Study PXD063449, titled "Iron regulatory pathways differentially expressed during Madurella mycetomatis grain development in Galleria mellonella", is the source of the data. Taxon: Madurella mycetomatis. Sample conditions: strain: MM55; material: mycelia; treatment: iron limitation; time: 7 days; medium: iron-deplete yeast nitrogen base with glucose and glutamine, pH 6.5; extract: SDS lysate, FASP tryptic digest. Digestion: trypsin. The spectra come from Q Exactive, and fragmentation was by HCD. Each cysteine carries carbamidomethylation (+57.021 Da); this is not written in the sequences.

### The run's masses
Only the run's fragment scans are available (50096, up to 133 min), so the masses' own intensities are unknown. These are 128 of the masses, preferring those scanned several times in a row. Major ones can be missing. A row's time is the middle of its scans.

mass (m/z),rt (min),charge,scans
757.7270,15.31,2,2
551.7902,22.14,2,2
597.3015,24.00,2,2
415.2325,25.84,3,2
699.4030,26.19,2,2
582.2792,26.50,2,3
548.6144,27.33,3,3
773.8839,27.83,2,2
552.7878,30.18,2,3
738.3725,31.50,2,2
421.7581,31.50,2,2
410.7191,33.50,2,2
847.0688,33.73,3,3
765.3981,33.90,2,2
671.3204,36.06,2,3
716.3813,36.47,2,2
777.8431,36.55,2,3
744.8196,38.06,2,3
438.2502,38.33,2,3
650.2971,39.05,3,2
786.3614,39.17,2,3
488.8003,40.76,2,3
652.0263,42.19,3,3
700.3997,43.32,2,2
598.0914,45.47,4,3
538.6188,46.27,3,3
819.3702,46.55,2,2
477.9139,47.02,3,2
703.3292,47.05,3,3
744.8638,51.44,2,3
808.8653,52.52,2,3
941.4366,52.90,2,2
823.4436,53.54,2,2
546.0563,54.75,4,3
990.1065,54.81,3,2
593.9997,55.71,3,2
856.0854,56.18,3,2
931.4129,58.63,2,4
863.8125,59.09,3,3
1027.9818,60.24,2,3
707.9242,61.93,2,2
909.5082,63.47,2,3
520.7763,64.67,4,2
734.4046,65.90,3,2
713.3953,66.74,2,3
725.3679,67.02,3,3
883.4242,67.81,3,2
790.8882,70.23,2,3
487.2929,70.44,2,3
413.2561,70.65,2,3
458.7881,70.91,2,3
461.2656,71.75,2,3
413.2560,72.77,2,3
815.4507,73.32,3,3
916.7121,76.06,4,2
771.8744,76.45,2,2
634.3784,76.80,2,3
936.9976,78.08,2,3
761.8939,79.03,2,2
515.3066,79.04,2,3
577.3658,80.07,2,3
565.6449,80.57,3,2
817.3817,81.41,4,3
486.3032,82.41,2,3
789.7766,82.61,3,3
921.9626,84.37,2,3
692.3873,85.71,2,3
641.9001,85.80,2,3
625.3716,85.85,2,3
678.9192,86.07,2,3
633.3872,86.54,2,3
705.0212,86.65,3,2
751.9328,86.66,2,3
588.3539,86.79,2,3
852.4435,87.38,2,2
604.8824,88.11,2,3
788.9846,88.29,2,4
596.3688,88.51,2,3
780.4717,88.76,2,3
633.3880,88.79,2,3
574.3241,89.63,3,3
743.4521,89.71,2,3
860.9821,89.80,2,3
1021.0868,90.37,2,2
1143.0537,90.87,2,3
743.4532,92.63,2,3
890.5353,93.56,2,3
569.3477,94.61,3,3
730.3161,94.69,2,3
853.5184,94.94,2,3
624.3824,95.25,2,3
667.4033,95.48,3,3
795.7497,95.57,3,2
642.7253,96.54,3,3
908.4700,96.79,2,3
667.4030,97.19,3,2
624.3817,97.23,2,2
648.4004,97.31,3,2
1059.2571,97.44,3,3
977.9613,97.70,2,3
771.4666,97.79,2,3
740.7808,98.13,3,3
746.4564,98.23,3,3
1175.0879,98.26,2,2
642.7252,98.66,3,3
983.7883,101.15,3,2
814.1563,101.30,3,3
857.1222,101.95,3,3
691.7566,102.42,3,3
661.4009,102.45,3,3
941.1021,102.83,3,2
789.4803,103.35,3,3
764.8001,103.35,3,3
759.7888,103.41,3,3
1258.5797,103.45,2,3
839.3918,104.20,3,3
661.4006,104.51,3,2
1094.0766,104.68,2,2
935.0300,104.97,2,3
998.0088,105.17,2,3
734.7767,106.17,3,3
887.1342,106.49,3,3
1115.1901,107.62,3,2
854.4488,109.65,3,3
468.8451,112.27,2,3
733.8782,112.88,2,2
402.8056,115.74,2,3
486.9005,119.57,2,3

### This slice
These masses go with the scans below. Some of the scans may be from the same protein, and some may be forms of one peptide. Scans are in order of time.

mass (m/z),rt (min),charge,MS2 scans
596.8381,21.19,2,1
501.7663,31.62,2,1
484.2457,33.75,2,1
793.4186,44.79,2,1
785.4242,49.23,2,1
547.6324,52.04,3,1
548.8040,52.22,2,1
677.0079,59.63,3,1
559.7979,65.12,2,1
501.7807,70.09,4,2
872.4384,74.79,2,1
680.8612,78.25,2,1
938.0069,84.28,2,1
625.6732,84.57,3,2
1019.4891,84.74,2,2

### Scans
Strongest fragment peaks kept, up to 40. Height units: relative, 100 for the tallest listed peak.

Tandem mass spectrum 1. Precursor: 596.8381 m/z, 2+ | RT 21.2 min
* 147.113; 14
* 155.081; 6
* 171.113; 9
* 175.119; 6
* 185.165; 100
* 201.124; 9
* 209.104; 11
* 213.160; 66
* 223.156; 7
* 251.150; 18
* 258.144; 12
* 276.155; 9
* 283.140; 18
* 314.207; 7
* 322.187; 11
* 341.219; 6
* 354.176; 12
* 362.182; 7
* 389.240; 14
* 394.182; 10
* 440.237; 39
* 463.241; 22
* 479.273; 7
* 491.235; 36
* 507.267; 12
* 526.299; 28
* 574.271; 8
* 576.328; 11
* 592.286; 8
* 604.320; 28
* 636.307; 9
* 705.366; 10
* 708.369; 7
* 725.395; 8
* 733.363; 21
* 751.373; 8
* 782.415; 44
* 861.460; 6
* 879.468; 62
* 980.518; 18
Assigned peaks: {"147.113": "y1", "276.155": "y2", "389.240": "y3", "526.299": "y4", "725.395": "y6", "782.415": "y7", "879.468": "y8", "440.237": "y8(2+)", "980.518": "y9", "213.160": "b2", "314.207": "b3", "258.144": "y2-H2O", "708.369": "y6-NH3", "861.460": "y8-H2O", "185.165": "a2", "155.081": "internal PG", "201.124": "internal VT", "209.104": "internal AH", "223.156": "internal HL-CO", "251.150": "internal HL", "283.140": "internal PGQ", "322.187": "internal AHL", "354.176": "internal PGQA", "394.182": "internal GQAH", "491.235": "internal PGQAH", "604.320": "internal PGQAHL"}
Putative peptide: LVTPGQAHLEK
Confidence in the match: very high, 99%
Runners-up: none found

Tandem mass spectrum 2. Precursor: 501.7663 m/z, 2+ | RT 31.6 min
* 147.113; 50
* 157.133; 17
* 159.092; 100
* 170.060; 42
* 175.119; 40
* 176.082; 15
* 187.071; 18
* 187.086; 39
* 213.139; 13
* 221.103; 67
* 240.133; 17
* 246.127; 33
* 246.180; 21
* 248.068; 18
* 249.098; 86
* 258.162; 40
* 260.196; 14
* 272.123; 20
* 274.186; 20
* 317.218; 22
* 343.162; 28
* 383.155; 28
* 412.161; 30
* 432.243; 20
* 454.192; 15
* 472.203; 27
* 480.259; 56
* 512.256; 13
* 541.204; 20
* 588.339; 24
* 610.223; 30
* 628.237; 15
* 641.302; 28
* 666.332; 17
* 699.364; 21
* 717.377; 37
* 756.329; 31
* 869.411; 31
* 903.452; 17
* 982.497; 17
Assigned peaks: {"147.113": "y1", "246.180": "y2", "317.218": "y3", "432.243": "y4", "588.339": "y6", "717.377": "y7", "903.452": "y8", "699.364": "y7-H2O", "258.162": "a2", "272.123": "internal GVD", "343.162": "internal GVDA", "159.092": "immonium W"}
Putative peptide: VWEGVDAVK
Confidence in the match: very high, 99%
Runners-up: none found

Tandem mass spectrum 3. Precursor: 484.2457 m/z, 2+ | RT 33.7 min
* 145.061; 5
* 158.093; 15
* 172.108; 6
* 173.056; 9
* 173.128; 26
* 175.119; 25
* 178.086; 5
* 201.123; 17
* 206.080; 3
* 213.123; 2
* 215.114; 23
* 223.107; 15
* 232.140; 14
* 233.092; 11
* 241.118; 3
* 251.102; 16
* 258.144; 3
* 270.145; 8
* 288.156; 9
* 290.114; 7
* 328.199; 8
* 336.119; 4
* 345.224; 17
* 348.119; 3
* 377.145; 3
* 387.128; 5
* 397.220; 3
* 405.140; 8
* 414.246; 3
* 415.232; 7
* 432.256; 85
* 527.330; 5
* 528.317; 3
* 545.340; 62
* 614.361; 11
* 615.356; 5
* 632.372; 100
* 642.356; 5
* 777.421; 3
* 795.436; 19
Assigned peaks: {"175.119": "y1", "232.140": "y2", "345.224": "y3", "432.256": "y4", "545.340": "y5", "632.372": "y6", "795.436": "y7", "173.056": "b2", "336.119": "b3", "158.093": "y1-NH3", "215.114": "y2-NH3", "328.199": "y3-NH3", "414.246": "y4-H2O", "415.232": "y4-NH3", "527.330": "y5-H2O", "528.317": "y5-NH3", "614.361": "y6-H2O", "777.421": "y7-H2O", "405.140": "b4-H2O", "145.061": "a2", "173.128": "internal SL-CO", "201.123": "internal SL", "223.107": "internal YS-CO", "233.092": "internal YS-H2O", "251.102": "internal YS", "258.144": "internal SLG", "270.145": "internal SLS-H2O", "288.156": "internal SLS"}
Putative peptide: GDYSLSLGR
Confidence in the match: very high, 99%
Runners-up: none found

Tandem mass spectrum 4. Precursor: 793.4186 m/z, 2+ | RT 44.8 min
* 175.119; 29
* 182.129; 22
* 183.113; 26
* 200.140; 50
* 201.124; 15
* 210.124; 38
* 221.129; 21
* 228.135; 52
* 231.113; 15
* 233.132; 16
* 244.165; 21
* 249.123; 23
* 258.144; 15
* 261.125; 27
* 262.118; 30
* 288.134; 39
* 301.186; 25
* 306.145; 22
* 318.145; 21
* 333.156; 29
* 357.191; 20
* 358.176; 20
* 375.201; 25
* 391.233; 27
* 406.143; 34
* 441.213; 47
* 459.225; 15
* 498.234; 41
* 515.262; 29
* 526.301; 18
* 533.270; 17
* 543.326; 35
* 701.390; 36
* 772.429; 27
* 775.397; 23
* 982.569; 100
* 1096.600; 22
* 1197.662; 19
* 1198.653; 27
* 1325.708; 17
Assigned peaks: {"175.119": "y1", "543.326": "y5", "701.390": "y7", "772.429": "y8", "982.569": "y10", "1096.600": "y11", "1197.662": "y12", "1325.708": "y14", "261.125": "b2", "318.145": "b3", "526.301": "y5-NH3", "233.132": "a2"}
Putative peptide: M(+15.99)LGATNPLASAPGTIR
Confidence in the match: very high, 99%
Runners-up: none found

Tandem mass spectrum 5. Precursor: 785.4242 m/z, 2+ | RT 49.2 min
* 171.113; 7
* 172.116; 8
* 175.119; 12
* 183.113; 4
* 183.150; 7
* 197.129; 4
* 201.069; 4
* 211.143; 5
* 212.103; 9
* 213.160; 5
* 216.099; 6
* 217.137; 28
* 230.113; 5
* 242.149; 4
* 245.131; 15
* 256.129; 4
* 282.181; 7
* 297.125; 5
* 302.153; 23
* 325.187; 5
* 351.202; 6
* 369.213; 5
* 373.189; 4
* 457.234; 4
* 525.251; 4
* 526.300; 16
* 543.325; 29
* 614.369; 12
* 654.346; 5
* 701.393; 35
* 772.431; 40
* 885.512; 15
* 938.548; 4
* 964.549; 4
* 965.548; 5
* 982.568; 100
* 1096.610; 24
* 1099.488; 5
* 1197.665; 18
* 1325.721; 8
Relative to scan 4, this peptide measures about 15.99 Da lighter. Recurring here: scan 4's y1, y5, y7, y8, y10, y11, y12 and y14. Moved by the same mass: that scan's b2 to 245.131, b3 to 302.153.
Assigned peaks: {"175.119": "y1", "543.325": "y5", "701.393": "y7", "772.431": "y8", "885.512": "y9", "982.568": "y10", "1096.610": "y11", "1197.665": "y12", "1325.721": "y14", "245.131": "b2", "302.153": "b3", "373.189": "b4", "526.300": "y5-NH3", "964.549": "y10-H2O", "965.548": "y10-NH3", "217.137": "a2", "171.113": "internal LG", "183.150": "internal PL-CO", "211.143": "internal PL", "212.103": "internal NP", "216.099": "internal TN", "230.113": "internal GAT", "242.149": "internal LGA", "256.129": "internal SAP", "282.181": "internal PLA", "325.187": "internal NPL", "369.213": "internal PLAS"}
Putative peptide: MLGATNPLASAPGTIR
Confidence in the match: very high, 99%
Runners-up: none found

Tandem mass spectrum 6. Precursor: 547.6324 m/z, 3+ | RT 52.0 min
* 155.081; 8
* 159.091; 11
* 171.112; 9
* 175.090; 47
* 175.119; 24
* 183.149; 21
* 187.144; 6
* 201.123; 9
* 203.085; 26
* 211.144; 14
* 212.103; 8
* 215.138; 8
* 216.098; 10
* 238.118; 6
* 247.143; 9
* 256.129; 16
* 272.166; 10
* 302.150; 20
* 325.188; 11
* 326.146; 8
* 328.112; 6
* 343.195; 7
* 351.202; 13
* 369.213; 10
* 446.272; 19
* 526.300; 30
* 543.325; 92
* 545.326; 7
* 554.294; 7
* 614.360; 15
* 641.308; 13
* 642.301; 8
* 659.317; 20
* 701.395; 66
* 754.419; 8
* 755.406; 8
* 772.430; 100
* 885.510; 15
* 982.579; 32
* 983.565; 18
Relative to scan 5, the neutral mass is about 71.04 Da heavier. The peaks in common include scan 5's y1, y5, y7, y8, y9 and y10.
Assigned peaks: {"175.119": "y1", "446.272": "y4", "543.325": "y5", "272.166": "y5(2+)", "614.360": "y6", "701.395": "y7", "351.202": "y7(2+)", "772.430": "y8", "885.510": "y9", "982.579": "y10", "203.085": "b2", "659.317": "b7", "526.300": "y5-NH3", "754.419": "y8-H2O", "755.406": "y8-NH3", "641.308": "b7-H2O", "175.090": "a2", "155.081": "internal PG", "171.112": "internal LG", "183.149": "internal PL-CO", "187.144": "internal TI-CO", "211.144": "internal PL", "212.103": "internal NP", "215.138": "internal TI", "216.098": "internal TN", "238.118": "internal SAP-H2O", "256.129": "internal SAP", "325.188": "internal NPL", "343.195": "internal LGAT", "369.213": "internal PLAS"}
Putative peptide: AMLGATNPLASAPGTIR
Confidence in the match: very high, 99%
Runners-up: none found

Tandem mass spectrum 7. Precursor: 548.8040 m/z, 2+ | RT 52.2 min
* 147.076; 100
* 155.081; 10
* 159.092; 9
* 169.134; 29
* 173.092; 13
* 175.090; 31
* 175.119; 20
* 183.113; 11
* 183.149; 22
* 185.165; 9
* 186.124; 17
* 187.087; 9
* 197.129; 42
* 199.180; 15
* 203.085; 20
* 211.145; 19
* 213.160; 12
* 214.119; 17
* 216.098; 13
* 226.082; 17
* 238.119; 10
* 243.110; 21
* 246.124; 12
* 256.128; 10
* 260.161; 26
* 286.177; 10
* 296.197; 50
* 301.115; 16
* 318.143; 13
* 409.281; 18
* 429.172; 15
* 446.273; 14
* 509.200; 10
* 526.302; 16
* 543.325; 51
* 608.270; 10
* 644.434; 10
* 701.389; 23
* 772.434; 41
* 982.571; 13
Compared with scan 5, this peptide measures about 473.24 Da lighter. The peaks in common include that scan's y1, y5, y7, y8 and y10.
Assigned peaks: {"175.119": "y1", "446.273": "y4", "543.325": "y5", "701.389": "y7", "772.434": "y8", "982.571": "y10", "526.302": "y5-NH3", "238.119": "internal SAP-H2O", "256.128": "internal SAP"}
Putative peptide: NPLASAPGTIR
Confidence in the match: high, 90%
Runners-up: none found

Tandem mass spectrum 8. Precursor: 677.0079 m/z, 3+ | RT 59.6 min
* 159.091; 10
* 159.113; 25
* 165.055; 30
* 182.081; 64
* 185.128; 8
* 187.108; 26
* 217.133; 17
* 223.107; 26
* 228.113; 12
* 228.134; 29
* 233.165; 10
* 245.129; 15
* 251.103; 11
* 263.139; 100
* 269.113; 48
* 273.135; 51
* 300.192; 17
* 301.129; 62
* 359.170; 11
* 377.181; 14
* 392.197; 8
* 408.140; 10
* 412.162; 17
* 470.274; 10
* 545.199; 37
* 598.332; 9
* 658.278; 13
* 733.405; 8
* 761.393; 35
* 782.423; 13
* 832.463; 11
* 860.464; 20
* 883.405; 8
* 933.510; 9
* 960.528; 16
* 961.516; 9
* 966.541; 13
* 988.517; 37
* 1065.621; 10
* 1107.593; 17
Assigned peaks: {"182.081": "y1", "269.113": "y2", "301.129": "b2", "545.199": "b4", "658.278": "b5", "251.103": "y2-H2O", "412.162": "b3-H2O", "273.135": "a2", "300.192": "internal LVS", "392.197": "internal PFF", "408.140": "internal YED"}
Putative peptide: HYEDLKDKPFFAGLVSY
Confidence in the match: high, 90%
Runners-up: none found

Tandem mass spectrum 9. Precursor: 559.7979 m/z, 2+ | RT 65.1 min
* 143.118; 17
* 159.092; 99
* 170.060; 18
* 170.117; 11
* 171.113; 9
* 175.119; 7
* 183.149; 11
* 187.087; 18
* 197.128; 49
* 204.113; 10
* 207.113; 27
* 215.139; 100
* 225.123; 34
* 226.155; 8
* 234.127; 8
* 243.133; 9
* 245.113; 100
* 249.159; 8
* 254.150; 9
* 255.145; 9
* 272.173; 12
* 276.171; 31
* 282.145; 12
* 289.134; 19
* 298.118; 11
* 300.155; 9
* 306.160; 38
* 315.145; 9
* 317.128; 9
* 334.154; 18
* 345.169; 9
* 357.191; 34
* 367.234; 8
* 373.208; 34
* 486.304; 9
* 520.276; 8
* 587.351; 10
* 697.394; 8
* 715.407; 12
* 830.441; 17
Assigned peaks: {"245.113": "y2", "373.208": "y3", "520.276": "y4", "243.133": "b2", "300.155": "b3", "345.169": "y5-NH3(2+)", "225.123": "b2-H2O", "282.145": "b3-H2O", "215.139": "a2", "143.118": "internal IG-CO", "171.113": "internal IG", "226.155": "internal KP", "276.171": "internal FK", "306.160": "internal WF-CO", "334.154": "internal WF", "357.191": "internal GLW", "159.092": "immonium W"}
Putative peptide: EIGLWFKPE
Confidence in the match: very high, 99%
Runners-up: none found

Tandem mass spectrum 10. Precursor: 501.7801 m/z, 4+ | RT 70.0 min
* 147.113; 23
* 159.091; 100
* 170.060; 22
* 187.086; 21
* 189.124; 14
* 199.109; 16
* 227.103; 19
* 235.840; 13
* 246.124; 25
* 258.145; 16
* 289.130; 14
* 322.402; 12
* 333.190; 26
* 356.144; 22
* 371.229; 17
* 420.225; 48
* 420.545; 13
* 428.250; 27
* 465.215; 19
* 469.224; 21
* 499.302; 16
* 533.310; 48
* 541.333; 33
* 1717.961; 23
Assigned peaks: {"147.113": "y1", "333.190": "y2", "420.225": "y3", "533.310": "y4", "258.145": "b2", "371.229": "b3", "428.250": "b4", "541.333": "b5", "199.109": "internal PE-CO", "227.103": "internal PE", "356.144": "internal PEE", "159.091": "immonium W"}
Putative peptide: KEIGLWFKPEELISWK picked at isotope +1
Confidence in the match: very high, 99%
Runners-up: none found

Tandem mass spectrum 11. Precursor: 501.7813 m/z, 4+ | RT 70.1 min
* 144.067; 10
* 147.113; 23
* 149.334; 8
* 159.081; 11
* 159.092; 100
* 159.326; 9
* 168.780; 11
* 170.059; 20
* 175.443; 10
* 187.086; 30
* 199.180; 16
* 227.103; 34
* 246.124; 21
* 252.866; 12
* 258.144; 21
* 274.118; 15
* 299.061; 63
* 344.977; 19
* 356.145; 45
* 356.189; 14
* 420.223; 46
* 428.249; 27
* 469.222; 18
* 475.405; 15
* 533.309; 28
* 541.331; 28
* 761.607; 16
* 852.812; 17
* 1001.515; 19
Assigned peaks: {"147.113": "y1", "420.223": "y3", "533.309": "y4", "258.144": "b2", "428.249": "b4", "541.331": "b5", "227.103": "internal PE", "246.124": "internal SW-CO", "274.118": "internal SW", "356.145": "internal PEE", "159.092": "immonium W"}
Putative peptide: KEIGLWFKPEELISWK picked at isotope +1
Confidence in the match: high, 90%
Runners-up: none found

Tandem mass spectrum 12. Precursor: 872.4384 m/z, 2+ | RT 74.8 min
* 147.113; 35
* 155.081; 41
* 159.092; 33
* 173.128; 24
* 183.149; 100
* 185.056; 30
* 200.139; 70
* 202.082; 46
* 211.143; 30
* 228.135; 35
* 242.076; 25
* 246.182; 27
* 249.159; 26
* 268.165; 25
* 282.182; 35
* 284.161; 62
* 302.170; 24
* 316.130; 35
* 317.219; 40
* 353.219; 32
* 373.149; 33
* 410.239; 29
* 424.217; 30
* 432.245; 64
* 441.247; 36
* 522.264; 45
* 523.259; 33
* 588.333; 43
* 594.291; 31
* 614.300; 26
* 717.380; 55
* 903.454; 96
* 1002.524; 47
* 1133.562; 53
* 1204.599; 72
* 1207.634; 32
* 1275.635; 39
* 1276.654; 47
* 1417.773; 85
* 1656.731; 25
Against scan 2, this peptide measures about 741.34 Da heavier. The peaks in common include that scan's y1, y2, y3, y4, y6, y7 and y8.
Assigned peaks: {"147.113": "y1", "246.182": "y2", "317.219": "y3", "432.245": "y4", "588.333": "y6", "717.380": "y7", "903.454": "y8", "1002.524": "y9", "1133.562": "y10", "1204.599": "y11", "1275.635": "y12", "202.082": "b2", "185.056": "b2-NH3", "242.076": "b3-NH3", "522.264": "b6-H2O", "594.291": "b7-NH3", "155.081": "internal GP", "183.149": "internal PI-CO", "211.143": "internal PI", "268.165": "internal GPI", "282.182": "internal PIA", "316.130": "internal WE", "353.219": "internal PIAA", "373.149": "internal WEG", "159.092": "immonium W"}
Putative peptide: NSGPIAAMVWEGVDAVK
Confidence in the match: very high, 99%
Runners-up: none found

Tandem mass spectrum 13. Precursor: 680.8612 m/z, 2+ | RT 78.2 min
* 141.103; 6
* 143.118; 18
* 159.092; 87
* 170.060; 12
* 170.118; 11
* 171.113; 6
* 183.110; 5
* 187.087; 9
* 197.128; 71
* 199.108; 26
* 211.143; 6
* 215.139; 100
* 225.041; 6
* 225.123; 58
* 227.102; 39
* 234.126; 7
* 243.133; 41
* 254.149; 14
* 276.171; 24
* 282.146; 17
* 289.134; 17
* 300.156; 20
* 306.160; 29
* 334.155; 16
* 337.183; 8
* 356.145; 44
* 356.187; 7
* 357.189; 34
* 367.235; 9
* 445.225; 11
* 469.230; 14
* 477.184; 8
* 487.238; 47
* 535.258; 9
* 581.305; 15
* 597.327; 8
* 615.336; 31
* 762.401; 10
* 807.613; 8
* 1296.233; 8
Against scan 9, the neutral mass is about 242.13 Da heavier. Recurring here: scan 9's b2 and b3. Moved by the same mass: that scan's y2 to 487.238 (y4 here), y3 to 615.336 (y5 here), y4 to 762.401 (y6 here).
Assigned peaks: {"487.238": "y4", "615.336": "y5", "762.401": "y6", "243.133": "b2", "300.156": "b3", "469.230": "y4-H2O", "597.327": "y5-H2O", "225.123": "b2-H2O", "282.146": "b3-H2O", "581.305": "b5-H2O", "215.139": "a2", "143.118": "internal IG-CO", "171.113": "internal IG", "199.108": "internal PE-CO", "227.102": "internal PE", "276.171": "internal FK", "306.160": "internal WF-CO", "334.155": "internal WF", "356.145": "internal PEE", "357.189": "internal GLW", "159.092": "immonium W"}
Putative peptide: EIGLWFKPEEL
Confidence in the match: very high, 99%
Runners-up: none found

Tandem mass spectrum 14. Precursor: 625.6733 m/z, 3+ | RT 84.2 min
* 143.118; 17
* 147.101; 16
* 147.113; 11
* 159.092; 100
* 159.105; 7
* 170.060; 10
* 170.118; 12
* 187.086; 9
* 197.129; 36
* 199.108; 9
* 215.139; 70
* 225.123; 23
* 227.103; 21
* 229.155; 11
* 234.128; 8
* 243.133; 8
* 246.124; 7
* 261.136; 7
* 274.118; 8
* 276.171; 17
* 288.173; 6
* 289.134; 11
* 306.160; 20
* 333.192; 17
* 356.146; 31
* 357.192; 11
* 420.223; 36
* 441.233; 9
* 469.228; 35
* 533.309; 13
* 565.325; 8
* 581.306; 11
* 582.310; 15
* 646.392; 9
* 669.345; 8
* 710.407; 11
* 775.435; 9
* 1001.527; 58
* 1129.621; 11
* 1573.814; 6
Compared with scan 13, this peptide measures about 514.29 Da heavier. Shared peaks include that scan's b2. Moved by the same mass: scan 13's y4 to 1001.527 (y8 here), y5 to 1129.621 (y9 here).
Assigned peaks: {"147.113": "y1", "333.192": "y2", "420.223": "y3", "533.309": "y4", "646.392": "y5", "775.435": "y6", "1001.527": "y8", "1129.621": "y9", "243.133": "b2", "225.123": "b2-H2O", "581.306": "b5-H2O", "215.139": "a2", "199.108": "internal PE-CO", "227.103": "internal PE", "246.124": "internal SW-CO", "274.118": "internal SW", "276.171": "internal FK", "356.146": "internal PEE", "357.192": "internal GLW", "469.228": "internal PEEL", "582.310": "internal PEELI", "669.345": "internal PEELIS", "159.092": "immonium W"}
Putative peptide: EIGLWFKPEELISWK
Confidence in the match: very high, 99%
Runners-up: none found

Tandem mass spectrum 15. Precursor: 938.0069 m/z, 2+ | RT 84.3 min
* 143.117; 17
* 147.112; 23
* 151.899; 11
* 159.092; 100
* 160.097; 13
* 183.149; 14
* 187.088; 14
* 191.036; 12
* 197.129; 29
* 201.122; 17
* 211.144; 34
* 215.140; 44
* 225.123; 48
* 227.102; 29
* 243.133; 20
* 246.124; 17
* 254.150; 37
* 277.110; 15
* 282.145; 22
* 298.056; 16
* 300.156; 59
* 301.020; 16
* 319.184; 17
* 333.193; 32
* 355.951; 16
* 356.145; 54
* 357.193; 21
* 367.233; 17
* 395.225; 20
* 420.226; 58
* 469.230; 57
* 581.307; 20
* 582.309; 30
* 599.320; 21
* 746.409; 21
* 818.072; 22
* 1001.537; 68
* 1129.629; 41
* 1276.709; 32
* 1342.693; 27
The same neutral mass as scan 14, in a different charge state and at about the same time. The peaks in common include scan 14's b2, y1, y2, y3, y8 and y9.
Assigned peaks: {"147.112": "y1", "333.193": "y2", "420.226": "y3", "1001.537": "y8", "1129.629": "y9", "1276.709": "y10", "243.133": "b2", "300.156": "b3", "599.320": "b5", "1342.693": "b11", "225.123": "b2-H2O", "282.145": "b3-H2O", "395.225": "b4-H2O", "581.307": "b5-H2O", "215.140": "a2", "201.122": "internal IS", "227.102": "internal PE", "356.145": "internal PEE", "357.193": "internal GLW", "469.230": "internal PEEL", "159.092": "immonium W"}
Putative peptide: EIGLWFKPEELISWK
Confidence in the match: very high, 99%
Runners-up: none found

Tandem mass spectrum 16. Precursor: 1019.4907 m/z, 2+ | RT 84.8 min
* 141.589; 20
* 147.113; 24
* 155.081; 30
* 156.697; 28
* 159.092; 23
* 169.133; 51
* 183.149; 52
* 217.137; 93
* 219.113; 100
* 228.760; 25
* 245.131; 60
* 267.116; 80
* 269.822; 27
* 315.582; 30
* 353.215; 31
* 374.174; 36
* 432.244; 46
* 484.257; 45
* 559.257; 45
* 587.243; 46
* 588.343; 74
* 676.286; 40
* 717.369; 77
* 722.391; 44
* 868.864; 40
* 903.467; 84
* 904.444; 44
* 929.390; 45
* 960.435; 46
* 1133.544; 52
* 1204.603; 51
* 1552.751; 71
Compared with scan 12, this peptide measures about 294.10 Da heavier. Shared peaks include that scan's y1, y4, y6, y7, y8, y10 and y11.
Assigned peaks: {"147.113": "y1", "432.244": "y4", "588.343": "y6", "717.369": "y7", "903.467": "y8", "1133.544": "y10", "1204.603": "y11", "267.116": "a2", "484.257": "internal PIAAM", "159.092": "immonium W"}
Putative peptide: YMNSGPIAAMVWEGVDAVK
Confidence in the match: high, 90%
Runners-up: none found

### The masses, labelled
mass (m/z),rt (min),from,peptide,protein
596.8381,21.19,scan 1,LVTPGQAHLEK,Nucleoside diphosphate kinase (A0A175VZ89)
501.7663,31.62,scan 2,VWEGVDAVK,Nucleoside diphosphate kinase (A0A175VZ89)
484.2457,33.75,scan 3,GDYSLSLGR,Nucleoside diphosphate kinase (A0A175VZ89)
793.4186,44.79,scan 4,M(+15.99)LGATNPLASAPGTIR,Nucleoside diphosphate kinase (A0A175VZ89)
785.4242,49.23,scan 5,MLGATNPLASAPGTIR,Nucleoside diphosphate kinase (A0A175VZ89)
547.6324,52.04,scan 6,AMLGATNPLASAPGTIR,Nucleoside diphosphate kinase (A0A175VZ89)
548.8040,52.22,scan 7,NPLASAPGTIR,Nucleoside diphosphate kinase (A0A175VZ89)
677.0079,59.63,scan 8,HYEDLKDKPFFAGLVSY,Nucleoside diphosphate kinase (A0A175VZ89)
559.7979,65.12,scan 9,EIGLWFKPE,Nucleoside diphosphate kinase (A0A175VZ89)
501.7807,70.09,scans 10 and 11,KEIGLWFKPEELISWK picked at isotope +1,Nucleoside diphosphate kinase (A0A175VZ89)
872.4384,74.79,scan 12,NSGPIAAMVWEGVDAVK,Nucleoside diphosphate kinase (A0A175VZ89)
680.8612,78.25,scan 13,EIGLWFKPEEL,Nucleoside diphosphate kinase (A0A175VZ89)
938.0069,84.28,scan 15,EIGLWFKPEELISWK,Nucleoside diphosphate kinase (A0A175VZ89)
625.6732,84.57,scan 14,EIGLWFKPEELISWK,Nucleoside diphosphate kinase (A0A175VZ89)
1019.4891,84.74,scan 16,YMNSGPIAAMVWEGVDAVK,Nucleoside diphosphate kinase (A0A175VZ89)

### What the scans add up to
- Scans 1, 2, 3, 4, 5, 6, 7, 8, 9, 10, 11, 12, 13, 14, 15 and 16: 13 peptides of Nucleoside diphosphate kinase (MMYC01_204891, A0A175VZ89). These scans cover residues 40-85, 89-114 and 128-143 of its 152 residues.